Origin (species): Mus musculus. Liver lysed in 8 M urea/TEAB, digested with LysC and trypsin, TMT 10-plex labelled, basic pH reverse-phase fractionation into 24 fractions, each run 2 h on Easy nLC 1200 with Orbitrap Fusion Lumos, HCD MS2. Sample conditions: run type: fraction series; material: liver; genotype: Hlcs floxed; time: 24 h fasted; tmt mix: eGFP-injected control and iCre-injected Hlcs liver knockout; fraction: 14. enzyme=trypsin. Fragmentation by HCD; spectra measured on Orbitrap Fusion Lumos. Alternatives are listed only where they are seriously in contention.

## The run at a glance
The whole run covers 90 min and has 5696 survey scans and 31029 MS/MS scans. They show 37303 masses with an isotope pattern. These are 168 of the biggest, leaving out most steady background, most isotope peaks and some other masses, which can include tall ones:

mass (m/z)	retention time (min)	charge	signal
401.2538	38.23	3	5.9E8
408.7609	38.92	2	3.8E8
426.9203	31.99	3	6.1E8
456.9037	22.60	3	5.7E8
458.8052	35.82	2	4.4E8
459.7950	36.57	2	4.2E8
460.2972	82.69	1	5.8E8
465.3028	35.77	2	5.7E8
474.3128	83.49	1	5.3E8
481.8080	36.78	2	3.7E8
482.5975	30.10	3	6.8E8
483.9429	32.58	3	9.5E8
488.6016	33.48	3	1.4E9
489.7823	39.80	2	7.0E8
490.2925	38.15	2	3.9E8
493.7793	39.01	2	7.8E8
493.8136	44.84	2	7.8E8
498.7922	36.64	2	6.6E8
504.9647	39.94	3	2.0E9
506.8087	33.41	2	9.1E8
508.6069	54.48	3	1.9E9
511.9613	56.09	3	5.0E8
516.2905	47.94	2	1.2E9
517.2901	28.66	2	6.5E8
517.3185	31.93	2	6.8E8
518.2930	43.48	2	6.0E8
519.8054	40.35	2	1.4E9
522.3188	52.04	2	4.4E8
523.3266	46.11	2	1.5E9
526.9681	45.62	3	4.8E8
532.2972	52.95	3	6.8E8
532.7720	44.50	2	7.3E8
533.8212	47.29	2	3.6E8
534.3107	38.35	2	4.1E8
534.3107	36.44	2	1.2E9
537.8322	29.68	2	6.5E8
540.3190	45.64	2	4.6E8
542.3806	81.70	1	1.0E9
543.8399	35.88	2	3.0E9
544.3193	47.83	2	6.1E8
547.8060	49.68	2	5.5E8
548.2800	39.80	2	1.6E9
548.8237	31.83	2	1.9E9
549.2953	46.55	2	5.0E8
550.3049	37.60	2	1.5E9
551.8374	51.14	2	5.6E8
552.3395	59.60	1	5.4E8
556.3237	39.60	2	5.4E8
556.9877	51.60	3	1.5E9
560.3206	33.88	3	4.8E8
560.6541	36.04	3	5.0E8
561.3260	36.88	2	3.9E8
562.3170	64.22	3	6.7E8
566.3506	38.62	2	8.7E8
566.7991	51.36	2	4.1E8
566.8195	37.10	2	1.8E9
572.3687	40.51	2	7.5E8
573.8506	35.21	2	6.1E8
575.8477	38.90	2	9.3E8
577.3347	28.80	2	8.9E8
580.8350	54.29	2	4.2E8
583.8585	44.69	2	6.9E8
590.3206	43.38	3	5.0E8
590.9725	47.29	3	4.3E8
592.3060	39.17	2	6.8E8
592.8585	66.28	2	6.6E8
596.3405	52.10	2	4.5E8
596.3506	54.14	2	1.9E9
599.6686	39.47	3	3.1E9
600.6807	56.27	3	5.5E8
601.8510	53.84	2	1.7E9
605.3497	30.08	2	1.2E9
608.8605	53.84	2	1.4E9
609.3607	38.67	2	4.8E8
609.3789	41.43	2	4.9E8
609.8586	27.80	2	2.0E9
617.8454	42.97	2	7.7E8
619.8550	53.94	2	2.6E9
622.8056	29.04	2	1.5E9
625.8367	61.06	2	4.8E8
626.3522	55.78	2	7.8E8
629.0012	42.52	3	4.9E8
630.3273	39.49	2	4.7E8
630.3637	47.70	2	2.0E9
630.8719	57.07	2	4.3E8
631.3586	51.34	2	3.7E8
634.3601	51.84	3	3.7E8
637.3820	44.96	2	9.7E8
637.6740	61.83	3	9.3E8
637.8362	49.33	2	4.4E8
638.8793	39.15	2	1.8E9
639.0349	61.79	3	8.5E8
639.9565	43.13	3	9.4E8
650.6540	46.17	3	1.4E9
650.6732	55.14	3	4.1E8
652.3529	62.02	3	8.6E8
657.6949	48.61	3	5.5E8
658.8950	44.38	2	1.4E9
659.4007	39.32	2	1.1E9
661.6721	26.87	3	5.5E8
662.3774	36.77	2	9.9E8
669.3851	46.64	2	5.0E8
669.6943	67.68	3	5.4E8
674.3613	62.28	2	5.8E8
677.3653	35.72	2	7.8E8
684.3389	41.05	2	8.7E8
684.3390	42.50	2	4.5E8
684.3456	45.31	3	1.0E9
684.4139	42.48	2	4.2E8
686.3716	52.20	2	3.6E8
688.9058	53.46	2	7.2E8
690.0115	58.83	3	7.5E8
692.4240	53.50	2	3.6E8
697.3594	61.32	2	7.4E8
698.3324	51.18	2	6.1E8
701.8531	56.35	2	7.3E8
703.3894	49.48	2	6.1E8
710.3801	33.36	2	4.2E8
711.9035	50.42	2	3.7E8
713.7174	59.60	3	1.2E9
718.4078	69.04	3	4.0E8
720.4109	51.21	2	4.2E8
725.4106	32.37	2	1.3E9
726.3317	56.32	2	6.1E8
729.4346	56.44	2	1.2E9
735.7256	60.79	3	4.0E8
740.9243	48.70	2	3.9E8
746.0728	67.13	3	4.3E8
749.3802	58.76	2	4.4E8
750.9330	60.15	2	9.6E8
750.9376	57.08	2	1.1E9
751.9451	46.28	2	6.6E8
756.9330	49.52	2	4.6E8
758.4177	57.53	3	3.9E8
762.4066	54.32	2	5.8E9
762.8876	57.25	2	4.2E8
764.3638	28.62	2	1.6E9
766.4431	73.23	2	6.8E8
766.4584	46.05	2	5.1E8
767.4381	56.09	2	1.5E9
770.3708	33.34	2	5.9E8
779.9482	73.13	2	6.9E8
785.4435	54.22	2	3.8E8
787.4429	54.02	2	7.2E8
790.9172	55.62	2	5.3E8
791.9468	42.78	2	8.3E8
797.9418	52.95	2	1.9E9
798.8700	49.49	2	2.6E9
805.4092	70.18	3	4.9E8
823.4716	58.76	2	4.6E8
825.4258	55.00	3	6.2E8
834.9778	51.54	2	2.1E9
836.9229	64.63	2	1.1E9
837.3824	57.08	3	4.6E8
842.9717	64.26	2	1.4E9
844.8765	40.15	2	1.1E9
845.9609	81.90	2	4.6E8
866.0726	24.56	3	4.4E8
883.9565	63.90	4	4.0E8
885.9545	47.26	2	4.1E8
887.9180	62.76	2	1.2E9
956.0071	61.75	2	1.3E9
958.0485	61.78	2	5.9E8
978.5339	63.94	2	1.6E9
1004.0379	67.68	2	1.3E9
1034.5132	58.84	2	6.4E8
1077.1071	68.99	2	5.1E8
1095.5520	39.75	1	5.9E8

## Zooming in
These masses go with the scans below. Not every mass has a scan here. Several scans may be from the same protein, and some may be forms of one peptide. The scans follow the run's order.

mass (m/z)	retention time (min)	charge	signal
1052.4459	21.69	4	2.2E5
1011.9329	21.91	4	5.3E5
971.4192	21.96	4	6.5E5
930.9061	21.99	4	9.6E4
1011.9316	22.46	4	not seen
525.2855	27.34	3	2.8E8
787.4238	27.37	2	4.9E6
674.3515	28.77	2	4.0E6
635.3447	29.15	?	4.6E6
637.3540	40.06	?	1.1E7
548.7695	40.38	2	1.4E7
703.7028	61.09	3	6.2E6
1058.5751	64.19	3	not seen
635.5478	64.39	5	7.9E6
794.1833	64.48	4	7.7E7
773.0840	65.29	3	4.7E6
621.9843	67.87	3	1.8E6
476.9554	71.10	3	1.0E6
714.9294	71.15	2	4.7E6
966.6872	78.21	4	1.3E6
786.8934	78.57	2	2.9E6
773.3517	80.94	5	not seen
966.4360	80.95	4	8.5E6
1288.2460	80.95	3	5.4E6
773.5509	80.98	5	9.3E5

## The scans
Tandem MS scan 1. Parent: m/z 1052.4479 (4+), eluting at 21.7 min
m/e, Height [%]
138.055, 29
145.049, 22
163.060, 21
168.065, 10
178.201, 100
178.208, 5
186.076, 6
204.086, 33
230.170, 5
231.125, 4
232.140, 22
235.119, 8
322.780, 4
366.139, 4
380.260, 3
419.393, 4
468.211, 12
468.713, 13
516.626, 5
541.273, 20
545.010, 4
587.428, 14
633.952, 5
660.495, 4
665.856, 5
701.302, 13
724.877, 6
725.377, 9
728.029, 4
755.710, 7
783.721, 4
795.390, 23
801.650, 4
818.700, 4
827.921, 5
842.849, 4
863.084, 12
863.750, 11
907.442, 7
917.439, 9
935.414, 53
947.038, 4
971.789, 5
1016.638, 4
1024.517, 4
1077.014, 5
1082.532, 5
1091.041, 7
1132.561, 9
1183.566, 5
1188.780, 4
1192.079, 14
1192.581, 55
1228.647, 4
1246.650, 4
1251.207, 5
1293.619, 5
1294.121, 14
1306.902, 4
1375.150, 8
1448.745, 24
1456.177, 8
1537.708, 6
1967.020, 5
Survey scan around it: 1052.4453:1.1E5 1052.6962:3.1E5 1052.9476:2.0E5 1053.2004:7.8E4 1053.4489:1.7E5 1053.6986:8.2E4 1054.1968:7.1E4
Fragment matches:
y2: 232.140
y5: 541.273
y6: 701.302
y8: 935.414
y8^2: 468.211
b1: 587.428
b7-NH3: 1228.647
oxonium HexNAc fragment: 138.055
oxonium HexNAc-2H2O: 168.065
oxonium HexNAc-H2O: 186.076
oxonium HexNAc: 204.086
oxonium HexHexNAc: 366.139
Y1^2: 1192.079
Y2^2: 1293.619
intact tag: 230.170
y8^2 13C: 468.713
Y2^2 13C: 1294.121
Top hit: [+229.1629]-K[+229.1629]PC[+57.0215]N[+2026.6870]ATDPHC[+57.0215]PPDGR
Conf.: very likely, 90%
Source protein: Vascular non-inflammatory molecule 3 (Vnn3, Q9QZ25)

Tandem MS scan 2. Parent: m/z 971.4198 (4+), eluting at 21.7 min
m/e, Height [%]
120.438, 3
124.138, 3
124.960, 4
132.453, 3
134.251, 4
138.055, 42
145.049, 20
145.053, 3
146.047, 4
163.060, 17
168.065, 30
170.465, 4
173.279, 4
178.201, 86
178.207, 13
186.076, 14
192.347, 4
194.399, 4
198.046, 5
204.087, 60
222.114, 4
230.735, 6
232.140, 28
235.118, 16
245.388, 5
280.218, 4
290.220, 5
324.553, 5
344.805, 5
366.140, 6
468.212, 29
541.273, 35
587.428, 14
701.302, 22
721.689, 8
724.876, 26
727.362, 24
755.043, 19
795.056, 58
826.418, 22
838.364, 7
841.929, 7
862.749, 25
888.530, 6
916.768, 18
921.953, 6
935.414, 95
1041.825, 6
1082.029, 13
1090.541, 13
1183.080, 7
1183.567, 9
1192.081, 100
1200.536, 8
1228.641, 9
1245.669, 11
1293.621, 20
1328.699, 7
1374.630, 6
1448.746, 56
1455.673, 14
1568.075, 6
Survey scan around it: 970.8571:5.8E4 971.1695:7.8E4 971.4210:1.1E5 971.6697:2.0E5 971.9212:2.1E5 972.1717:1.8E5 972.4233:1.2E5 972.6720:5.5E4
Fragment matches:
y2: 232.140
y5: 541.273
y6: 701.302
y7: 838.364
y8: 935.414
y8^2: 468.212
b1: 587.428
b7: 1245.669
b7-NH3: 1228.641
oxonium HexNAc fragment: 138.055
oxonium HexNAc-2H2O: 168.065
oxonium HexNAc-H2O: 186.076
oxonium HexNAc: 204.087
oxonium HexHexNAc: 366.140
Y0^3: 727.362
Y1^3: 795.056
Y2^3: 862.749
Y3^3: 916.768
Y0^2: 1090.541
Y1^2: 1192.081
Y2^2: 1293.621
Y4^2: 1455.673
PH internal: 235.118
Top hit: [+229.1629]-K[+229.1629]PC[+57.0215]N[+1702.5813]ATDPHC[+57.0215]PPDGR
Conf.: very likely, 90%
Source protein: Vascular non-inflammatory molecule 3 (Vnn3, Q9QZ25)

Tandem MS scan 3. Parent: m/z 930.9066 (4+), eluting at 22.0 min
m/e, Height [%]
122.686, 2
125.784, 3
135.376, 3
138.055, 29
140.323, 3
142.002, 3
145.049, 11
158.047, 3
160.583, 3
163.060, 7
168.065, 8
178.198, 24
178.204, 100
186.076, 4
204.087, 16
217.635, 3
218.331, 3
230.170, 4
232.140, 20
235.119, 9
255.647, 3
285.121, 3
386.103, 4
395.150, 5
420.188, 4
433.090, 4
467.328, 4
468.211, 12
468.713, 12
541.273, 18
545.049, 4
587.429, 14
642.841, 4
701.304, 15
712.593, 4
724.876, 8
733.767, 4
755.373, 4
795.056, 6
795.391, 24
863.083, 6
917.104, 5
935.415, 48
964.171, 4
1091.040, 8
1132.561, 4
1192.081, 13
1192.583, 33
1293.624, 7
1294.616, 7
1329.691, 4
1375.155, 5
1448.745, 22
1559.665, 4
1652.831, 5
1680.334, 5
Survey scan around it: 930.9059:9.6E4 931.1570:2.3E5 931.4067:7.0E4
Fragment matches:
y2: 232.140
y5: 541.273
y6: 701.304
y8: 935.415
y8^2: 468.211
b1: 587.429
oxonium HexNAc fragment: 138.055
oxonium HexNAc-2H2O: 168.065
oxonium HexNAc-H2O: 186.076
oxonium HexNAc: 204.087
Y1^3: 795.056
Y1^2: 1192.081
Y2^2: 1293.624
PHC[+57.0215] internal: 395.150
intact tag: 230.170
y8^2 13C: 468.713
Y1^2 13C: 1192.583
Top hit: [+229.1629]-K[+229.1629]PC[+57.0215]N[+1540.5285]ATDPHC[+57.0215]PPDGR
Conf.: very likely, 90%
Source protein: Vascular non-inflammatory molecule 3 (Vnn3, Q9QZ25)

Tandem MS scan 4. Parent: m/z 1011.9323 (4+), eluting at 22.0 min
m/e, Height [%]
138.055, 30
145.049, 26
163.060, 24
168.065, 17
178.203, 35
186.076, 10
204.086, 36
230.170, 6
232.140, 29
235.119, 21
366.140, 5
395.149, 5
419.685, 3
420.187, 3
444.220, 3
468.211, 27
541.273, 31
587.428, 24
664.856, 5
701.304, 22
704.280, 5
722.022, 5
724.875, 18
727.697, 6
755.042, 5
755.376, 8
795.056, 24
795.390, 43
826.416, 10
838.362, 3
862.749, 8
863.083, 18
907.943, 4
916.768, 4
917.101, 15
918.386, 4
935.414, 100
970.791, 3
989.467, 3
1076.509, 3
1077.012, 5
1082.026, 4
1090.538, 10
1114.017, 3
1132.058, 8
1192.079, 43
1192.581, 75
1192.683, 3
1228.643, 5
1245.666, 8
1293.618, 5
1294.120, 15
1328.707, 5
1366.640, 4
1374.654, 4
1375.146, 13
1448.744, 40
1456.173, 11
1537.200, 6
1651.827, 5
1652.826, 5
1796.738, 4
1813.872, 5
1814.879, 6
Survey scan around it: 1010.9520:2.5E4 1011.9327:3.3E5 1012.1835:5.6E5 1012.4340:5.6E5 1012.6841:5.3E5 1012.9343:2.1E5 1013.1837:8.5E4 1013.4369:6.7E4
Fragment matches:
y2: 232.140
y4: 444.220
y5: 541.273
y6: 701.304
y7: 838.362
y7^2: 419.685
y8: 935.414
y8^2: 468.211
b1: 587.428
b7: 1245.666
y8-NH3: 918.386
b7-NH3: 1228.643
oxonium HexNAc fragment: 138.055
oxonium HexNAc-2H2O: 168.065
oxonium HexNAc-H2O: 186.076
oxonium HexNAc: 204.086
oxonium HexHexNAc: 366.140
Y1^3: 795.056
Y2^3: 862.749
Y3^3: 916.768
Y4^3: 970.791
Y0^2: 1090.538
Y1^2: 1192.079
Y2^2: 1293.618
Y3^2: 1374.654
PH internal: 235.119
PHC[+57.0215] internal: 395.149
PHC[+57.0215]PPD internal: 704.280
intact tag: 230.170
Y1^3 13C: 795.390
Y2^3 13C: 863.083
Y1^2 13C: 1192.581
Y2^2 13C: 1294.120
Top hit: [+229.1629]-K[+229.1629]PC[+57.0215]N[+1864.6342]ATDPHC[+57.0215]PPDGR
Conf.: very likely, 90%
Source protein: Vascular non-inflammatory molecule 3 (Vnn3, Q9QZ25)

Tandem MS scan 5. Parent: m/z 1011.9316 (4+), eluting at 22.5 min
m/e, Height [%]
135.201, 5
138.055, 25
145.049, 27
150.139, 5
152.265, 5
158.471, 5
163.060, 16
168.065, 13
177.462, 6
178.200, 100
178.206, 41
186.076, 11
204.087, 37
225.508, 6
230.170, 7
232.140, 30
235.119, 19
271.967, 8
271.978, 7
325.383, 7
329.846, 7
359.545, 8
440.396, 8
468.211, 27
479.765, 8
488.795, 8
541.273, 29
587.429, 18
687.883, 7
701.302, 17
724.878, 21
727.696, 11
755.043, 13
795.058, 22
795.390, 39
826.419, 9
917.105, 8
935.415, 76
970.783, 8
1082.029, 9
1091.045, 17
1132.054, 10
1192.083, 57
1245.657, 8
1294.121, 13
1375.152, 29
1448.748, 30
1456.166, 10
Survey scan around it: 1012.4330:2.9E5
Fragment matches:
y2: 232.140
y5: 541.273
y6: 701.302
y8: 935.415
y8^2: 468.211
b1: 587.429
b7: 1245.657
oxonium HexNAc fragment: 138.055
oxonium HexNAc-2H2O: 168.065
oxonium HexNAc-H2O: 186.076
oxonium HexNAc: 204.087
Y1^3: 795.058
Y4^3: 970.783
Y1^2: 1192.083
PH internal: 235.119
intact tag: 230.170
Y1^3 13C: 795.390
Top hit: [+229.1629]-K[+229.1629]PC[+57.0215]N[+1864.6342]ATDPHC[+57.0215]PPDGR
Conf.: very likely, 90%
Source protein: Vascular non-inflammatory molecule 3 (Vnn3, Q9QZ25)

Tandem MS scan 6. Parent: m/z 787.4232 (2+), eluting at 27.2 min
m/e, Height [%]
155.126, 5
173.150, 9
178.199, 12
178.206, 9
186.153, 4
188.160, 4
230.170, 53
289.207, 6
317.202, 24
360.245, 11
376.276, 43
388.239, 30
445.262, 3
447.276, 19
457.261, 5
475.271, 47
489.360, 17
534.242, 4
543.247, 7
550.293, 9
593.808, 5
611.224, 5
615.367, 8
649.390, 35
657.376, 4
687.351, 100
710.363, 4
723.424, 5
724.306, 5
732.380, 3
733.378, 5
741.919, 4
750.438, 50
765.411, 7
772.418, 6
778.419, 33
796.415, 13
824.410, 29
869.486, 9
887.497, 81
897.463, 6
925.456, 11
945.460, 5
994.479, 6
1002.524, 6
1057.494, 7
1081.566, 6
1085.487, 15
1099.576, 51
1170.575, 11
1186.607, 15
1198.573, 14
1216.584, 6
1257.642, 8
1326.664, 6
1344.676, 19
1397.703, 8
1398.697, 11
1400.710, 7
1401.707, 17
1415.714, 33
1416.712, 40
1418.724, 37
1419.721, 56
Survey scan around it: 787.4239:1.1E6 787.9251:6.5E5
Fragment matches:
y1: 376.276
y2: 489.360
y3: 649.390
y4: 750.438
y5: 887.497
y6: 1002.524
y7: 1099.576
y7^2: 550.293
y8: 1186.607
y8^2: 593.808
y9: 1257.642
b1: 317.202
b2: 388.239
b3: 475.271
b5: 687.351
b6: 824.410
b7: 925.456
b8: 1085.487
b8^2: 543.247
b9: 1198.573
y5-H2O: 869.486
y7-H2O: 1081.566
b3-H2O: 457.261
b8-H2O^2: 534.242
a1: 289.207
a2: 360.245
a3: 447.276
a6: 796.415
a7: 897.463
a8: 1057.494
a9: 1170.575
precursor-H2O^2: 778.419
PDHTC[+57.0215] internal: 611.224
PDHTC[+57.0215]I internal: 724.306
intact tag: 230.170
Top hit: [+229.1629]-SASPDHTC[+57.0215]IK[+229.1629]
Conf.: near certain, 99%
Source protein: Acyl-coenzyme A synthetase ACSM1, mitochondrial (Acsm1, Q91VA0)

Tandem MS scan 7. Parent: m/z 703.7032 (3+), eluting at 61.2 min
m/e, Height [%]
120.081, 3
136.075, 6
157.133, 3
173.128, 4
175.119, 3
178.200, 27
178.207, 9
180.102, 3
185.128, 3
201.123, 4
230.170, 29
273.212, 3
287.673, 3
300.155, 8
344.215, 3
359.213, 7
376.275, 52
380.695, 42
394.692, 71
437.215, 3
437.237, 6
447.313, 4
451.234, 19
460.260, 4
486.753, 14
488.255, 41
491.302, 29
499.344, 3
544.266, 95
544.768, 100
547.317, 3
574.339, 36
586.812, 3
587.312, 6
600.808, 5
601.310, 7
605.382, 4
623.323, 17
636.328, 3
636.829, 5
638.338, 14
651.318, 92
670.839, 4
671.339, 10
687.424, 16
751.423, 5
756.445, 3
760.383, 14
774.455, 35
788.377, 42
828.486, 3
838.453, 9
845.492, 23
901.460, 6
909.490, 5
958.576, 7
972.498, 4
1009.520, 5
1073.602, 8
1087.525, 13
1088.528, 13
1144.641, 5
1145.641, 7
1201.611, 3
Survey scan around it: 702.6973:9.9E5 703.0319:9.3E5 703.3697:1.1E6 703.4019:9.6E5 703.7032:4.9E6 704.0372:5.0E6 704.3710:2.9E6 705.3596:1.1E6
Fragment matches:
y1: 376.275
y2: 491.302
y3: 638.338
y4: 751.423
y5: 838.453
y6: 909.490
b1: 359.213
b2: 488.255
b3: 651.318
b4: 788.377
b4^2: 394.692
b5: 901.460
b5^2: 451.234
b6: 972.498
b6^2: 486.753
b7: 1087.525
b7^2: 544.266
b8^2: 600.808
b9^2: 636.328
y3-CH4SO: 574.339
y4-CH4SO: 687.424
y5-CH4SO: 774.455
y6-CH4SO: 845.492
y7-CH4SO: 958.576
y8-CH4SO: 1073.602
y9-CH4SO: 1144.641
b10-H2O^2: 670.839
a2: 460.260
a3: 623.323
a4: 760.383
LA-CO internal: 157.133
SL-CO internal: 173.128
LA internal: 185.128
SL internal: 201.123
LAD internal: 300.155
HLAD internal: 437.215
imm Y: 136.075
intact tag: 230.170
b7^2 13C: 544.768
b8^2 13C: 601.310
b9^2 13C: 636.829
b7 13C: 1088.528
Top hit: [+229.1629]-EEYHLADLASLM[+15.9949]DK[+229.1629]
Conf.: near certain, 99%
Source protein: Small ribosomal subunit protein mS27 (Mrps27, Q8BK72)

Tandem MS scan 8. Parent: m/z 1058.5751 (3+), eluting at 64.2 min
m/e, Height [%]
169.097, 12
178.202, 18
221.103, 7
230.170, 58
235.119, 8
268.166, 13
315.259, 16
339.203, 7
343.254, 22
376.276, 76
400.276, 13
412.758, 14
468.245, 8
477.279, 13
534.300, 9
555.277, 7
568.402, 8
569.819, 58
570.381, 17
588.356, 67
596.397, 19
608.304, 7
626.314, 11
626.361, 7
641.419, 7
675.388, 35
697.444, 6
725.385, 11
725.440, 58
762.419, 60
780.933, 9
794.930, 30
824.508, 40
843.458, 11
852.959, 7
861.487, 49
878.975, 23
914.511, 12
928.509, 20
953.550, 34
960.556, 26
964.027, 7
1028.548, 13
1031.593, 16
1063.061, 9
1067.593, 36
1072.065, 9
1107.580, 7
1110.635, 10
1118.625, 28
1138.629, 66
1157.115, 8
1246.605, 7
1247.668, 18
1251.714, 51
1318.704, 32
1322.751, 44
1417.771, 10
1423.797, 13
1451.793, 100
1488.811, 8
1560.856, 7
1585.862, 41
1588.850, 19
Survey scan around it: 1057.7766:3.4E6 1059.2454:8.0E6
Fragment matches:
y1: 376.276
y3: 588.356
y4: 675.388
y5: 762.419
y6: 861.487
y7: 960.556
y8: 1031.593
y9: 1118.625
y10: 1247.668
y11: 1318.704
y12: 1417.771
y13: 1488.811
y14: 1585.862
b1: 343.254
b2: 400.276
b4: 596.397
b5: 725.440
b6: 824.508
b7: 953.550
b8: 1067.593
b9: 1138.629
b10: 1251.714
b11: 1322.751
b12: 1451.793
b13: 1588.850
b13^2: 794.930
b14^2: 843.458
b15^2: 878.975
b16^2: 928.509
b17^2: 964.027
b18^2: 1028.548
b19^2: 1072.065
b20^2: 1107.580
b21^2: 1157.115
y15-H2O^2: 852.959
b19-H2O^2: 1063.061
a1: 315.259
a4: 568.402
a5: 697.444
a9: 1110.635
a12: 1423.797
a13: 1560.856
PA internal: 169.097
HP internal: 235.119
PAV internal: 268.166
PAVA internal: 339.203
PAVAE internal: 468.245
PAVAES internal: 555.277
intact tag: 230.170
Top hit: [+229.1629]-IGPVEVENALAEHPAVAESAVVSSPDK[+229.1629]
Conf.: near certain, 99%
Source protein: Acyl-coenzyme A synthetase ACSM1, mitochondrial (Acsm1, Q91VA0)

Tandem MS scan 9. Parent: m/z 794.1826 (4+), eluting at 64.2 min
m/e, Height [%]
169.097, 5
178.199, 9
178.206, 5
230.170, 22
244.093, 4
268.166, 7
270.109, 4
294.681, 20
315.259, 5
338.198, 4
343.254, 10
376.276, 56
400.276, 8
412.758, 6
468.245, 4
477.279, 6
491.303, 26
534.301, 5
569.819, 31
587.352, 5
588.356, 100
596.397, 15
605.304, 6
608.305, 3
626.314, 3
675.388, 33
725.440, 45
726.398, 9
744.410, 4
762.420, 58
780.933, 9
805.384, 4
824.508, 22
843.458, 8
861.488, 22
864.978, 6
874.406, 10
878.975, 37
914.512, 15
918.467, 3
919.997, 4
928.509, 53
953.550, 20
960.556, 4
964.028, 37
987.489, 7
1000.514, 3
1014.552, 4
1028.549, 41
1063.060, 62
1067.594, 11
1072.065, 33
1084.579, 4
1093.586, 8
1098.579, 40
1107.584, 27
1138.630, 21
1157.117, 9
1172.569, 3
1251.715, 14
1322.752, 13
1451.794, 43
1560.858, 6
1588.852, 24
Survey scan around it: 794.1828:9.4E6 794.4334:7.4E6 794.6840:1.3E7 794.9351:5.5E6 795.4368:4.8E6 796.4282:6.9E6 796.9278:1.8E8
The same neutral mass as scan 8, in a different charge state and at about the same time. Recurring here: that scan's b20^2, b21^2, y1, y3, y4, y5, y6 and y7.
Fragment matches:
y1: 376.276
y2: 491.303
y3: 588.356
y3^2: 294.681
y4: 675.388
y4^2: 338.198
y5: 762.420
y6: 861.488
y7: 960.556
b1: 343.254
b2: 400.276
b4: 596.397
b5: 725.440
b6: 824.508
b7: 953.550
b8: 1067.594
b9: 1138.630
b10: 1251.715
b11: 1322.752
b12: 1451.794
b13: 1588.852
b14^2: 843.458
b15^2: 878.975
b16^2: 928.509
b17^2: 964.028
b18^2: 1028.549
b19^2: 1072.065
b20^2: 1107.584
b21^2: 1157.117
y5-H2O: 744.410
b16-NH3^2: 919.997
b19-H2O^2: 1063.060
b20-H2O^2: 1098.579
a1: 315.259
a13: 1560.858
PA internal: 169.097
EN internal: 244.093
PAV internal: 268.166
PAVAE internal: 468.245
intact tag: 230.170
Top hit: [+229.1629]-IGPVEVENALAEHPAVAESAVVSSPDK[+229.1629]
Conf.: near certain, 99%
Source protein: Acyl-coenzyme A synthetase ACSM1, mitochondrial (Acsm1, Q91VA0)

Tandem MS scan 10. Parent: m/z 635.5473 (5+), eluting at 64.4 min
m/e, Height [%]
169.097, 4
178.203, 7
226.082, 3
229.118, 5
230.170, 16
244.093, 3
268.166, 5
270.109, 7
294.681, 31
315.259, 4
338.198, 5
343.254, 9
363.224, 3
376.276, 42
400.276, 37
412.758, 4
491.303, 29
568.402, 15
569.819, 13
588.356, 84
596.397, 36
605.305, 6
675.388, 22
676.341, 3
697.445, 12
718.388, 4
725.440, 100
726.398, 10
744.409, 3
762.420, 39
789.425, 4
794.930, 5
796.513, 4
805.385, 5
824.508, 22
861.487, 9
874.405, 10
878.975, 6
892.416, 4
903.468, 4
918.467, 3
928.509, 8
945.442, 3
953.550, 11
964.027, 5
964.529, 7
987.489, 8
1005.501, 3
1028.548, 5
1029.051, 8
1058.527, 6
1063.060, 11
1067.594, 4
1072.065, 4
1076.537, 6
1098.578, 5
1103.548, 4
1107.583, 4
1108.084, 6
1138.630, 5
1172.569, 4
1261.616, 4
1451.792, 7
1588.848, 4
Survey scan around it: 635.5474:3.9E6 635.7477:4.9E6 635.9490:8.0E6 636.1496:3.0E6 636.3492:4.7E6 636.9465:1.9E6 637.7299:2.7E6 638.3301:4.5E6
Same neutral mass as scan 9, in a different charge state and at about the same time. The peaks in common include scan 9's y1, y2, y3, y3^2, y4, y4^2, y5 and y6.
Fragment matches:
y1: 376.276
y2: 491.303
y3: 588.356
y3^2: 294.681
y4: 675.388
y4^2: 338.198
y5: 762.420
y6: 861.487
b1: 343.254
b2: 400.276
b4: 596.397
b5: 725.440
b6: 824.508
b7: 953.550
b8: 1067.594
b9: 1138.630
b12: 1451.792
b13: 1588.848
b13^2: 794.930
b15^2: 878.975
b16^2: 928.509
b17^2: 964.027
b18^2: 1028.548
b19^2: 1072.065
b20^2: 1107.583
y5-H2O: 744.409
b19-H2O^2: 1063.060
b20-H2O^2: 1098.578
a1: 315.259
a4: 568.402
a5: 697.445
a6: 796.513
PA internal: 169.097
EN-H2O internal: 226.082
VE internal: 229.118
EN internal: 244.093
PAV internal: 268.166
intact tag: 230.170
b17^2 13C: 964.529
b18^2 13C: 1029.051
b20^2 13C: 1108.084
Top hit: [+229.1629]-IGPVEVENALAEHPAVAESAVVSSPDK[+229.1629]
Conf.: near certain, 99%
Source protein: Acyl-coenzyme A synthetase ACSM1, mitochondrial (Acsm1, Q91VA0)

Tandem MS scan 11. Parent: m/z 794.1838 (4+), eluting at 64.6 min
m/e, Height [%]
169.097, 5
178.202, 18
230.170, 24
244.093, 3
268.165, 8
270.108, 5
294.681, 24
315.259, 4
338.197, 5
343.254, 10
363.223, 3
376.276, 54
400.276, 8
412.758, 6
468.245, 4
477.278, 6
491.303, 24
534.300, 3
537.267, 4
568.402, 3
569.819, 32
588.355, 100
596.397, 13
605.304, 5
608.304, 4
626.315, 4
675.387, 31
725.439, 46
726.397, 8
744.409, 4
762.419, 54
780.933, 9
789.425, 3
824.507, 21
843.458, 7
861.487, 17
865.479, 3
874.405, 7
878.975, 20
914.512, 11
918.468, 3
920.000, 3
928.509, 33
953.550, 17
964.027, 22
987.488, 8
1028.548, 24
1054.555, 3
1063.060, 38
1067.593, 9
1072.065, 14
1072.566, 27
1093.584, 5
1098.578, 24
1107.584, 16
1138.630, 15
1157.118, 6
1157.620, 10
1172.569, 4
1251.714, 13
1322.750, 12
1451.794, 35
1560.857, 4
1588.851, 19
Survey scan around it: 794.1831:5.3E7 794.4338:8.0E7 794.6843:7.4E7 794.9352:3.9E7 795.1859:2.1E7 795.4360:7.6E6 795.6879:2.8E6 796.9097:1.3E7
Same neutral mass as scan 8, at another charge and at about the same time. Shared peaks include that scan's b19^2, b20^2, b21^2, y1, y3, y4, y5 and y6.
Fragment matches:
y1: 376.276
y2: 491.303
y3: 588.355
y3^2: 294.681
y4: 675.387
y4^2: 338.197
y5: 762.419
y6: 861.487
b1: 343.254
b2: 400.276
b4: 596.397
b5: 725.439
b6: 824.507
b7: 953.550
b8: 1067.593
b9: 1138.630
b10: 1251.714
b11: 1322.750
b12: 1451.794
b13: 1588.851
b14^2: 843.458
b15^2: 878.975
b16^2: 928.509
b17^2: 964.027
b18^2: 1028.548
b19^2: 1072.065
b20^2: 1107.584
b21^2: 1157.118
y5-H2O: 744.409
b16-NH3^2: 920.000
b19-H2O^2: 1063.060
b20-H2O^2: 1098.578
a1: 315.259
a4: 568.402
a13: 1560.857
PA internal: 169.097
EN internal: 244.093
PAV internal: 268.165
PAVAE internal: 468.245
intact tag: 230.170
b19^2 13C: 1072.566
b21^2 13C: 1157.620
Top hit: [+229.1629]-IGPVEVENALAEHPAVAESAVVSSPDK[+229.1629]
Conf.: near certain, 99%
Source protein: Acyl-coenzyme A synthetase ACSM1, mitochondrial (Acsm1, Q91VA0)

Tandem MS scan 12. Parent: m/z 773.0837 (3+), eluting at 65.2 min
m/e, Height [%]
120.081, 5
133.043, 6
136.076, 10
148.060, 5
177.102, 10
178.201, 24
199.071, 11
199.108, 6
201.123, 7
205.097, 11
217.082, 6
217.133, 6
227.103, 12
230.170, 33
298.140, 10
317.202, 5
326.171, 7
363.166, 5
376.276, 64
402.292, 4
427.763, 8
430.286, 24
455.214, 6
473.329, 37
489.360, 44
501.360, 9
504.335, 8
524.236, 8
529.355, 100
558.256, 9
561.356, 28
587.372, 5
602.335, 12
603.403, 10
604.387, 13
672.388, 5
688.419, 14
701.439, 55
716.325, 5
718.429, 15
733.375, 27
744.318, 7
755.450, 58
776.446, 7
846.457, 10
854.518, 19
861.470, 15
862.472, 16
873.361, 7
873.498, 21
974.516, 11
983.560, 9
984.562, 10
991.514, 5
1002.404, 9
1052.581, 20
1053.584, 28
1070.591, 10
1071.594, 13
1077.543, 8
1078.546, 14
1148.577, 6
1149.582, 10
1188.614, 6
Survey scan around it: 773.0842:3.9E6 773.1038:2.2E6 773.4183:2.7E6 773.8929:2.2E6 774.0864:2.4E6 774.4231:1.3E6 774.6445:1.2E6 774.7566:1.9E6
Fragment matches:
y1: 376.276
y2: 489.360
y3: 604.387
y4: 701.439
y5: 861.470
y7: 1077.543
y8: 1148.577
b1: 317.202
b2: 430.286
b3: 529.355
b5: 755.450
b6: 854.518
b7: 983.560
b8: 1070.591
b8-H2O: 1052.581
a2: 402.292
a3: 501.360
ES-H2O internal: 199.071
PE-CO internal: 199.108
ES internal: 217.082
PE internal: 227.103
VPE internal: 326.171
PEVE internal: 455.214
imm C(cam): 133.043
intact tag: 230.170
y5 13C: 862.472
b7 13C: 984.562
Top hit: [+229.1629]-SLVPEVESVASEC[+57.0215]PDLK[+229.1629]
Conf.: near certain, 99%
Source protein: Acyl-coenzyme A synthetase ACSM1, mitochondrial (Acsm1, Q91VA0)

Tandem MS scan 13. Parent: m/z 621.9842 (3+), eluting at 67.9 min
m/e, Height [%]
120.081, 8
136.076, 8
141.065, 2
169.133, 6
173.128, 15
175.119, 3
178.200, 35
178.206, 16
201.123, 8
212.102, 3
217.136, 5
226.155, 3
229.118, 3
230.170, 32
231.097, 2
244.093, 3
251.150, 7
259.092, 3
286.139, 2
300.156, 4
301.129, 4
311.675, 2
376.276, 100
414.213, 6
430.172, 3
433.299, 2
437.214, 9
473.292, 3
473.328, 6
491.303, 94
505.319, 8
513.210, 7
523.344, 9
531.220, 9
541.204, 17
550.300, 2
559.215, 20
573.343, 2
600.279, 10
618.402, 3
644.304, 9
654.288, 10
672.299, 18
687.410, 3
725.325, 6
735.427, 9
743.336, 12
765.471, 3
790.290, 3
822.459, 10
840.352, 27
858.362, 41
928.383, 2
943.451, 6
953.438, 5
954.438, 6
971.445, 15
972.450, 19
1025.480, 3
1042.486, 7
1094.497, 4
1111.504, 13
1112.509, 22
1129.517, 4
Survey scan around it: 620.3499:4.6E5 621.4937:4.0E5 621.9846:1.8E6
Fragment matches:
y1: 376.276
y2: 491.303
y3^2: 311.675
y4: 735.427
y5: 822.459
b2: 259.092
b4: 559.215
b5: 672.299
b6: 743.336
b7: 858.362
b8: 971.445
b9: 1042.486
b10: 1129.517
y2-H2O: 473.292
b4-H2O: 541.204
b5-H2O: 654.288
b6-H2O: 725.325
b7-H2O: 840.352
b8-H2O: 953.438
b10-H2O: 1111.504
a2: 231.097
a4: 531.220
a5: 644.304
a8: 943.451
SL-CO internal: 173.128
SL internal: 201.123
DL internal: 229.118
HL internal: 251.150
LAD internal: 300.156
YH internal: 301.129
YHL internal: 414.213
EYH internal: 430.172
HLAD internal: 437.214
imm Y: 136.076
intact tag: 230.170
b8 13C: 972.450
Top hit: EEYHLADLASLMDK[+229.1629]
Conf.: near certain, 99%
Source protein: Small ribosomal subunit protein mS27 (Mrps27, Q8BK72)

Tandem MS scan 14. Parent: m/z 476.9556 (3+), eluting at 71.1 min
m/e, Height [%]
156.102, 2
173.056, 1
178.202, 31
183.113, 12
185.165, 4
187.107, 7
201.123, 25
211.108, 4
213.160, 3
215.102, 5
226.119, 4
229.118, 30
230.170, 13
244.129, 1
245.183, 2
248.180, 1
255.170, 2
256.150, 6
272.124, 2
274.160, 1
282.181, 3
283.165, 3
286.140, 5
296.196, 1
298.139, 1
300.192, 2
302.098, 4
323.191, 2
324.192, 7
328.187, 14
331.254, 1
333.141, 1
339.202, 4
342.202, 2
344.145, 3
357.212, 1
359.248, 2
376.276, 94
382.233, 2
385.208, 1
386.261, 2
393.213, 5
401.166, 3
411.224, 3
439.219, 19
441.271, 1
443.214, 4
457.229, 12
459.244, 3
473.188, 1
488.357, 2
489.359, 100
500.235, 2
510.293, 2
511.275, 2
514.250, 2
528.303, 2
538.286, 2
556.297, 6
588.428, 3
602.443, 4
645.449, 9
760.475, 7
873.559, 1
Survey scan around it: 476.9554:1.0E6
Fragment matches:
y1: 376.276
y2: 489.359
y2^2: 245.183
y3: 588.428
y4: 645.449
y5: 760.475
y6: 873.559
b2: 229.118
b3: 342.202
b4: 457.229
b5: 556.297
y1-NH3: 359.248
b2-H2O: 211.108
b3-H2O: 324.192
b4-H2O: 439.219
b5-H2O: 538.286
a2: 201.123
a5: 528.303
DG internal: 173.056
VL-CO internal: 185.165
DV-CO internal: 187.107
VL internal: 213.160
DV internal: 215.102
DGV internal: 272.124
LDG internal: 286.140
VLD internal: 328.187
VLDG internal: 385.208
LDVL internal: 441.271
DVLD internal: 443.214
intact tag: 230.170
Top hit: EVLDVLDGVLK[+229.1629]
Conf.: near certain, 99%
Source protein: Small ribosomal subunit protein mS27 (Mrps27, Q8BK72)

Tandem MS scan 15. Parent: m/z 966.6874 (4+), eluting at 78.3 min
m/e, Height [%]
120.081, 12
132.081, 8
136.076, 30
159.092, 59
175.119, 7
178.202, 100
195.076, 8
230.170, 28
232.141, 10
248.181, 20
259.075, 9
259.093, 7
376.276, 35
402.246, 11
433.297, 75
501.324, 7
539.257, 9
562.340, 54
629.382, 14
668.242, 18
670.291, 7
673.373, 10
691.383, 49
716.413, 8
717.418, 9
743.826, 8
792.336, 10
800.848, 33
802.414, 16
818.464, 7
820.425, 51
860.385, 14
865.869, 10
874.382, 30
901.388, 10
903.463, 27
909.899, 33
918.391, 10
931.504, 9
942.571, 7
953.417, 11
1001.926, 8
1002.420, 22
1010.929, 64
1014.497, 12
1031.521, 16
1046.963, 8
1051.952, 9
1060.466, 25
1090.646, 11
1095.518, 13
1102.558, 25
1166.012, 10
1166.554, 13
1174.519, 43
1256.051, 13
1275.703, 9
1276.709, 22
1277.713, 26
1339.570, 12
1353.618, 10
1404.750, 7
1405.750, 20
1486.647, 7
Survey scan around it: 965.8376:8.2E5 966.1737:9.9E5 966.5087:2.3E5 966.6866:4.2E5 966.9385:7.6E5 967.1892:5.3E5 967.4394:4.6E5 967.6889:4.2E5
Fragment matches:
y1: 376.276
y2: 433.297
y3: 562.340
y4: 691.383
y5: 820.425
y7: 1095.518
y8: 1166.554
b9: 1339.570
b9^2: 670.291
b10: 1486.647
b10^2: 743.826
b11^2: 800.848
b12^2: 874.382
b13^2: 909.899
b14^2: 953.417
b15^2: 1010.929
b16^2: 1060.466
b18^2: 1174.519
b19^2: 1256.051
y4-H2O: 673.373
y5-H2O: 802.414
y6-CH4SO: 903.463
y7-CH4SO: 1031.521
y7-H2O^2: 539.257
y8-CH4SO: 1102.558
b11-NH3^2: 792.336
b12-NH3^2: 865.869
b13-NH3^2: 901.388
b15-H2O^2: 1001.926
b15-NH3^2: 1002.420
b16-NH3^2: 1051.952
b18-NH3^2: 1166.012
EE internal: 259.093
imm F: 120.081
imm Y: 136.076
imm W: 159.092
intact tag: 230.170
Top hit: [+229.1629]-WNDHDSPEEFNFASDVLDYWAQM[+15.9949]EEEGK[+229.1629] at M+1
Conf.: near certain, 99%
Source protein: Acyl-coenzyme A synthetase ACSM1, mitochondrial (Acsm1, Q91VA0)

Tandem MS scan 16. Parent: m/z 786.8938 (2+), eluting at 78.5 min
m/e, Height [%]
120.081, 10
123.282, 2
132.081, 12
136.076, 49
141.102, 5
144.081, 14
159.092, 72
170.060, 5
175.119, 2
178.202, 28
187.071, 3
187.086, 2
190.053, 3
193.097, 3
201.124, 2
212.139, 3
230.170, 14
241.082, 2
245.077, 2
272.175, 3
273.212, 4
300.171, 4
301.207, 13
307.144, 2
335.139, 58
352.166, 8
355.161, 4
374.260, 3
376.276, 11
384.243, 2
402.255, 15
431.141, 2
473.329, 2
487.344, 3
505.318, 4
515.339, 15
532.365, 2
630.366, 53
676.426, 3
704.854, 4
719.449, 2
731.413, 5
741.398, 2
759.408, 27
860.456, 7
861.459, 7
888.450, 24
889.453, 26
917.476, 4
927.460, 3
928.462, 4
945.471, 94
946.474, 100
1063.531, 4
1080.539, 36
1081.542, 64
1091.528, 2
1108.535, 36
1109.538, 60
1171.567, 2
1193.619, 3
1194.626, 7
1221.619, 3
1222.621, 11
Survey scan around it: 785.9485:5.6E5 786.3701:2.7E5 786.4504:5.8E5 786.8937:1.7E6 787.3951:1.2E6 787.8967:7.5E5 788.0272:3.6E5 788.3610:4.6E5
Fragment matches:
y2: 352.166
b1: 301.207
b2: 402.255
b3: 515.339
b4: 630.366
b5: 759.408
b6: 888.450
b7: 945.471
b8: 1108.535
b9: 1221.619
b2-H2O: 384.243
b5-H2O: 741.398
b7-H2O: 927.460
a1: 273.212
a2: 374.260
a3: 487.344
a5: 731.413
a6: 860.456
a7: 917.476
a8: 1080.539
a9: 1193.619
EG internal: 187.071
DE internal: 245.077
IW-CO internal: 272.175
IW internal: 300.171
DEEG internal: 431.141
imm F: 120.081
imm Y: 136.076
imm W: 159.092
intact tag: 230.170
a6 13C: 861.459
b6 13C: 889.453
b7 13C: 946.474
Top hit: [+229.1629]-ATIDEEGYIWF
Conf.: near certain, 99%
Source protein: Acyl-coenzyme A synthetase ACSM1, mitochondrial (Acsm1, Q91VA0)

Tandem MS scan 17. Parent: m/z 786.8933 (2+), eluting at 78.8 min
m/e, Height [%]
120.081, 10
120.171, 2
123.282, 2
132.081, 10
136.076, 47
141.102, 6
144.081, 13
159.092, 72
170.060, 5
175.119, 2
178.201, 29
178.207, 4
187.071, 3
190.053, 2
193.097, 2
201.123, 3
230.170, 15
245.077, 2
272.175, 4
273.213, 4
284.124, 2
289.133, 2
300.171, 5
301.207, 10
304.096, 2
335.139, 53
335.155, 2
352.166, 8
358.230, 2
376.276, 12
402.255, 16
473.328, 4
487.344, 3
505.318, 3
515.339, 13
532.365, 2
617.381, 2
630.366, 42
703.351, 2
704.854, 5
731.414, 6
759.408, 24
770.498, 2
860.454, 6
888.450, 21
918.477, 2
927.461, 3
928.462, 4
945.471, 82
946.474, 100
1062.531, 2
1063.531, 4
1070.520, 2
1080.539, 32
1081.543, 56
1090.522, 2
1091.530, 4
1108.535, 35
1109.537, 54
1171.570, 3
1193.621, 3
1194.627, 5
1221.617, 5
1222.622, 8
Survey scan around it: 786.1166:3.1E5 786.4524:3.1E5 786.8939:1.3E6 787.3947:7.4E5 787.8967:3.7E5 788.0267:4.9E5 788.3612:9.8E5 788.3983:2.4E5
The same precursor as scan 16 and at about the same time. Shared peaks include that scan's b3, b4, b5, b6, b7, b8, b9 and y2.
Fragment matches:
y2: 352.166
b1: 301.207
b2: 402.255
b3: 515.339
b4: 630.366
b5: 759.408
b6: 888.450
b7: 945.471
b8: 1108.535
b9: 1221.617
b7-H2O: 927.461
b8-H2O: 1090.522
a1: 273.213
a3: 487.344
a5: 731.414
a6: 860.454
a8: 1080.539
a9: 1193.621
EG internal: 187.071
DE internal: 245.077
IW-CO internal: 272.175
IW internal: 300.171
imm F: 120.081
imm Y: 136.076
imm W: 159.092
intact tag: 230.170
b7-H2O 13C: 928.462
Top hit: [+229.1629]-ATIDEEGYIWF
Conf.: near certain, 99%
Source protein: Acyl-coenzyme A synthetase ACSM1, mitochondrial (Acsm1, Q91VA0)

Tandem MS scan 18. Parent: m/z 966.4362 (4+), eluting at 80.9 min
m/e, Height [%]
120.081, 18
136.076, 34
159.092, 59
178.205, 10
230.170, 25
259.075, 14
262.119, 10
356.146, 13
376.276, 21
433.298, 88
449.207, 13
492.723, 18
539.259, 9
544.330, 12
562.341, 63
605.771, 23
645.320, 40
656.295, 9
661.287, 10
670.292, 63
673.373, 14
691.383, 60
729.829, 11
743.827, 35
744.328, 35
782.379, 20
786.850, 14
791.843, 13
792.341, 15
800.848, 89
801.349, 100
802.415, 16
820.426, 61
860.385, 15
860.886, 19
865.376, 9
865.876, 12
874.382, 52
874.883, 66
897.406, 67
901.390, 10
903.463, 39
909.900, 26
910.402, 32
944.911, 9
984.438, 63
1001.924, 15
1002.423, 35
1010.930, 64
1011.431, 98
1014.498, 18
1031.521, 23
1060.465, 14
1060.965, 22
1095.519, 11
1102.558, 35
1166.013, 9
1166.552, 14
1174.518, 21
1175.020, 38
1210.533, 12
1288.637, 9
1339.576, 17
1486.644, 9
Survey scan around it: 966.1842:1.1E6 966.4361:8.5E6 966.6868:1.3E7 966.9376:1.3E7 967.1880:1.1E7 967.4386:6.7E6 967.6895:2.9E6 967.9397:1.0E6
Fragment matches:
y1: 376.276
y2: 433.298
y3: 562.341
y4: 691.383
y5: 820.426
y7: 1095.519
y8: 1166.552
b3: 645.320
b4: 782.379
b5: 897.406
b5^2: 449.207
b6: 984.438
b6^2: 492.723
b8: 1210.533
b8^2: 605.771
b9: 1339.576
b9^2: 670.292
b10: 1486.644
b10^2: 743.827
b11^2: 800.848
b12^2: 874.382
b13^2: 909.900
b15^2: 1010.930
b16^2: 1060.465
b18^2: 1174.518
y3-H2O: 544.330
y4-H2O: 673.373
y5-H2O: 802.415
y6-CH4SO: 903.463
y7-CH4SO: 1031.521
y7-H2O^2: 539.259
y8-CH4SO: 1102.558
y9-CH4SO: 1288.637
b9-H2O^2: 661.287
b11-H2O^2: 791.843
b11-NH3^2: 792.341
b12-H2O^2: 865.376
b12-NH3^2: 865.876
b13-NH3^2: 901.390
b14-NH3^2: 944.911
b15-H2O^2: 1001.924
b15-NH3^2: 1002.423
b18-NH3^2: 1166.013
FN internal: 262.119
PEE internal: 356.146
imm F: 120.081
imm Y: 136.076
imm W: 159.092
intact tag: 230.170
b10^2 13C: 744.328
b11^2 13C: 801.349
b12^2 13C: 874.883
b13^2 13C: 910.402
b15^2 13C: 1011.431
b16^2 13C: 1060.965
b18^2 13C: 1175.020
Top hit: [+229.1629]-WNDHDSPEEFNFASDVLDYWAQM[+15.9949]EEEGK[+229.1629]
Conf.: near certain, 99%
Source protein: Acyl-coenzyme A synthetase ACSM1, mitochondrial (Acsm1, Q91VA0)

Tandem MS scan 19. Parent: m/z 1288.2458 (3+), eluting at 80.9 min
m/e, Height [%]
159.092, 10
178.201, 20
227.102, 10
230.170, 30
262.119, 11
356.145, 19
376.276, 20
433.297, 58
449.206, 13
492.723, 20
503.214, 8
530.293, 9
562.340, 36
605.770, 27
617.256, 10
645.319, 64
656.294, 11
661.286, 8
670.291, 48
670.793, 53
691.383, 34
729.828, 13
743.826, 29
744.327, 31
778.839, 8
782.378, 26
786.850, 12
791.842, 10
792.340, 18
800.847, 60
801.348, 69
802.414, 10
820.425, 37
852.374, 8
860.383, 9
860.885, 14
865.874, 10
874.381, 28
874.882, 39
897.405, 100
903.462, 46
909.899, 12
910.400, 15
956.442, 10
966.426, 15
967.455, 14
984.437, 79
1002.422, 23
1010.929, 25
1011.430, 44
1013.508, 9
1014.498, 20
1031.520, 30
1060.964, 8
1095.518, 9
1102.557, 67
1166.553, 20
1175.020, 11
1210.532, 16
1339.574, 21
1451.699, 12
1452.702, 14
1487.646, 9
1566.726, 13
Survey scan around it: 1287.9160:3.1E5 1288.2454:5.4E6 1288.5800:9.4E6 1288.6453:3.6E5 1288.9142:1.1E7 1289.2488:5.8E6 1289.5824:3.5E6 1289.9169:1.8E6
Same neutral mass as scan 18, at another charge and at about the same time. The peaks in common include that scan's b15^2, y1, y2, y3, y4, y5, y7 and y8.
Fragment matches:
y1: 376.276
y2: 433.297
y3: 562.340
y4: 691.383
y5: 820.425
y6: 967.455
y7: 1095.518
y8: 1166.553
b2: 530.293
b3: 645.319
b4: 782.378
b5: 897.405
b5^2: 449.206
b6: 984.437
b6^2: 492.723
b8: 1210.532
b8^2: 605.770
b9: 1339.574
b9^2: 670.291
b10^2: 743.826
b11^2: 800.847
b12^2: 874.381
b13^2: 909.899
b15^2: 1010.929
y5-H2O: 802.414
y6-CH4SO: 903.462
y7-CH4SO: 1031.520
y8-CH4SO: 1102.557
y10-CH4SO: 1451.699
y11-CH4SO: 1566.726
b6-H2O: 966.426
b9-H2O^2: 661.286
b11-H2O^2: 791.842
b11-NH3^2: 792.340
b12-NH3^2: 865.874
b15-NH3^2: 1002.422
a6: 956.442
PE internal: 227.102
FN internal: 262.119
PEE internal: 356.145
PEEF internal: 503.214
PEEFN internal: 617.256
imm W: 159.092
intact tag: 230.170
b9^2 13C: 670.793
b10^2 13C: 744.327
b11^2 13C: 801.348
b12^2 13C: 874.882
b13^2 13C: 910.400
b15^2 13C: 1011.430
y10-CH4SO 13C: 1452.702
Top hit: [+229.1629]-WNDHDSPEEFNFASDVLDYWAQM[+15.9949]EEEGK[+229.1629]
Conf.: near certain, 99%
Source protein: Acyl-coenzyme A synthetase ACSM1, mitochondrial (Acsm1, Q91VA0)

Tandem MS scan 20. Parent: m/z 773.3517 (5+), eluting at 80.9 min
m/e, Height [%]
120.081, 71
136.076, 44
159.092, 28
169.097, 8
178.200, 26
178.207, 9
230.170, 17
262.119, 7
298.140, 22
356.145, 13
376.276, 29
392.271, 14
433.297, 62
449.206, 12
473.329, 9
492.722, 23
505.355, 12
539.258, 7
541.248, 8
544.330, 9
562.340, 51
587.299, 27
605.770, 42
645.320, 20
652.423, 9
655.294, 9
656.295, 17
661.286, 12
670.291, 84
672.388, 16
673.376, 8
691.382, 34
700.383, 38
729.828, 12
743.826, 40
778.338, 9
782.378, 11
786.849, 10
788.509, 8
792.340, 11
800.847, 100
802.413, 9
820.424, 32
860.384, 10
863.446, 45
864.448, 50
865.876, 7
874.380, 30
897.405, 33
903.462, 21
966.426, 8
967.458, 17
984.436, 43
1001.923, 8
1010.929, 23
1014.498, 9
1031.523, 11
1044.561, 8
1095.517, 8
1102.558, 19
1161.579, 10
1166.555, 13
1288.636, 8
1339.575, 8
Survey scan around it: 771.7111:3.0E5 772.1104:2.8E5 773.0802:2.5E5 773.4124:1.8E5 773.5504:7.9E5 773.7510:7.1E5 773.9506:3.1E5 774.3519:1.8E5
The same neutral mass as scan 18, in a different charge state and at about the same time. The peaks in common include that scan's b15^2, y1, y2, y3, y4, y5, y7 and y8.
Fragment matches:
y1: 376.276
y2: 433.297
y3: 562.340
y4: 691.382
y5: 820.424
y6: 967.458
y7: 1095.517
y8: 1166.555
b3: 645.320
b4: 782.378
b5: 897.405
b5^2: 449.206
b6: 984.436
b6^2: 492.722
b7^2: 541.248
b8^2: 605.770
b9: 1339.575
b9^2: 670.291
b10^2: 743.826
b11^2: 800.847
b12^2: 874.380
b15^2: 1010.929
y3-H2O: 544.330
y4-H2O: 673.376
y5-H2O: 802.413
y6-CH4SO: 903.462
y7-CH4SO: 1031.523
y7-H2O^2: 539.258
y8-CH4SO: 1102.558
y9-CH4SO: 1288.636
b6-H2O: 966.426
b9-H2O^2: 661.286
b11-NH3^2: 792.340
b15-H2O^2: 1001.923
FN internal: 262.119
PEE internal: 356.145
imm F: 120.081
imm Y: 136.076
imm W: 159.092
intact tag: 230.170
Top hit: [+229.1629]-WNDHDSPEEFNFASDVLDYWAQM[+15.9949]EEEGK[+229.1629]
Conf.: near certain, 99%
Source protein: Acyl-coenzyme A synthetase ACSM1, mitochondrial (Acsm1, Q91VA0)

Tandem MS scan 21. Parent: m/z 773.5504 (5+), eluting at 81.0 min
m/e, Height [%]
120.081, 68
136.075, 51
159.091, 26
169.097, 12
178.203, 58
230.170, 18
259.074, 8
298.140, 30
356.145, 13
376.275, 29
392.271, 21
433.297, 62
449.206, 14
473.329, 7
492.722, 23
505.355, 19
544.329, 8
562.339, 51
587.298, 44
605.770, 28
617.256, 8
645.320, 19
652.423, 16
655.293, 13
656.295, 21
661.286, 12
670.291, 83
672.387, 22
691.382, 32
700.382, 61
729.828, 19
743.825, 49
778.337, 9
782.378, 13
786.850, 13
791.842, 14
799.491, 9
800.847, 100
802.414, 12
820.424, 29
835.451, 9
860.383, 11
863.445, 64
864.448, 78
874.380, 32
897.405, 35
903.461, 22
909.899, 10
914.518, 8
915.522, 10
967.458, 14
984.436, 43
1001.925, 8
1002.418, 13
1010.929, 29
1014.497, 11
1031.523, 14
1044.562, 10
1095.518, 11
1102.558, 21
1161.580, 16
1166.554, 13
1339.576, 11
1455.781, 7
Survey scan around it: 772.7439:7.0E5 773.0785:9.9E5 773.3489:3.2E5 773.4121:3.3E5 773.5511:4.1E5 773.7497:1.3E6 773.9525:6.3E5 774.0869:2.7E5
Fragment matches:
y1: 376.275
y2: 433.297
y3: 562.339
y4: 691.382
y5: 820.424
y6: 967.458
y7: 1095.518
y8: 1166.554
b3: 645.320
b4: 782.378
b5: 897.405
b5^2: 449.206
b6: 984.436
b6^2: 492.722
b8^2: 605.770
b9: 1339.576
b9^2: 670.291
b10^2: 743.825
b11^2: 800.847
b12^2: 874.380
b13^2: 909.899
b15^2: 1010.929
y3-H2O: 544.329
y5-H2O: 802.414
y6-CH4SO: 903.461
y7-CH4SO: 1031.523
y8-CH4SO: 1102.558
b9-H2O^2: 661.286
b11-H2O^2: 791.842
b15-H2O^2: 1001.925
b15-NH3^2: 1002.418
PEE internal: 356.145
PEEFN internal: 617.256
imm F: 120.081
imm Y: 136.075
imm W: 159.091
intact tag: 230.170
Top hit: [+229.1629]-WNDHDSPEEFNFASDVLDYWAQM[+15.9949]EEEGK[+229.1629] at M+1
Conf.: near certain, 99%
Source protein: Acyl-coenzyme A synthetase ACSM1, mitochondrial (Acsm1, Q91VA0)

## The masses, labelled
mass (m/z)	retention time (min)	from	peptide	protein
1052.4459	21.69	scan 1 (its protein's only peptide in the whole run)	[+229.1629]-K[+229.1629]PC[+57.0215]N[+2026.6870]ATDPHC[+57.0215]PPDGR	Vnn3 (rests on one peptide)
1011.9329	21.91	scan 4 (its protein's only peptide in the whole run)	[+229.1629]-K[+229.1629]PC[+57.0215]N[+1864.6342]ATDPHC[+57.0215]PPDGR	Vnn3 (rests on one peptide)
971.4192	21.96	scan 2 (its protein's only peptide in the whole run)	[+229.1629]-K[+229.1629]PC[+57.0215]N[+1702.5813]ATDPHC[+57.0215]PPDGR	Vnn3 (rests on one peptide)
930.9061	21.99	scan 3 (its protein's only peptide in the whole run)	[+229.1629]-K[+229.1629]PC[+57.0215]N[+1540.5285]ATDPHC[+57.0215]PPDGR	Vnn3 (rests on one peptide)
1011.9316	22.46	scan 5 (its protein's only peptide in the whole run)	[+229.1629]-K[+229.1629]PC[+57.0215]N[+1864.6342]ATDPHC[+57.0215]PPDGR	Vnn3 (rests on one peptide)
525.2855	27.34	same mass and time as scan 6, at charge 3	[+229.1629]-SASPDHTC[+57.0215]IK[+229.1629]	Acsm1
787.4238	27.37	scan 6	[+229.1629]-SASPDHTC[+57.0215]IK[+229.1629]	Acsm1
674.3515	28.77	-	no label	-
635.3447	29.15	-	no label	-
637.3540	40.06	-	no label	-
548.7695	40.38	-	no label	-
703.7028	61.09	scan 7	[+229.1629]-EEYHLADLASLM[+15.9949]DK[+229.1629]	Mrps27
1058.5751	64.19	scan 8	[+229.1629]-IGPVEVENALAEHPAVAESAVVSSPDK[+229.1629]	Acsm1
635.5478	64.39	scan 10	[+229.1629]-IGPVEVENALAEHPAVAESAVVSSPDK[+229.1629]	Acsm1
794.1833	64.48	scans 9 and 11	[+229.1629]-IGPVEVENALAEHPAVAESAVVSSPDK[+229.1629]	Acsm1
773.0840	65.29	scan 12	[+229.1629]-SLVPEVESVASEC[+57.0215]PDLK[+229.1629]	Acsm1
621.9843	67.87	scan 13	EEYHLADLASLMDK[+229.1629]	Mrps27
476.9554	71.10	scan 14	EVLDVLDGVLK[+229.1629]	Mrps27
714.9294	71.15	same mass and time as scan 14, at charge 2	EVLDVLDGVLK[+229.1629]	Mrps27
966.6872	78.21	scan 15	[+229.1629]-WNDHDSPEEFNFASDVLDYWAQM[+15.9949]EEEGK[+229.1629] at M+1	Acsm1
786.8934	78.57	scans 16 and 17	[+229.1629]-ATIDEEGYIWF	Acsm1
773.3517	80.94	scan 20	[+229.1629]-WNDHDSPEEFNFASDVLDYWAQM[+15.9949]EEEGK[+229.1629]	Acsm1
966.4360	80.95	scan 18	[+229.1629]-WNDHDSPEEFNFASDVLDYWAQM[+15.9949]EEEGK[+229.1629]	Acsm1
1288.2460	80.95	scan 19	[+229.1629]-WNDHDSPEEFNFASDVLDYWAQM[+15.9949]EEEGK[+229.1629]	Acsm1
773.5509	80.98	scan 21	[+229.1629]-WNDHDSPEEFNFASDVLDYWAQM[+15.9949]EEEGK[+229.1629] at M+1	Acsm1

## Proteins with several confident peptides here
- Scans 6, 8, 9, 10, 11, 12, 15, 16, 17, 18, 19, 20 and 21: 5 peptides of Acyl-coenzyme A synthetase ACSM1, mitochondrial (Acsm1, Q91VA0). These scans cover residues 36-63, 163-179, 201-210, 450-460 and 475-501 of its 573 residues.
- Scans 7, 13 and 14: 2 peptides of Small ribosomal subunit protein mS27 (Mrps27, Q8BK72). These scans cover residues 46-59 and 278-288 of its 415 residues.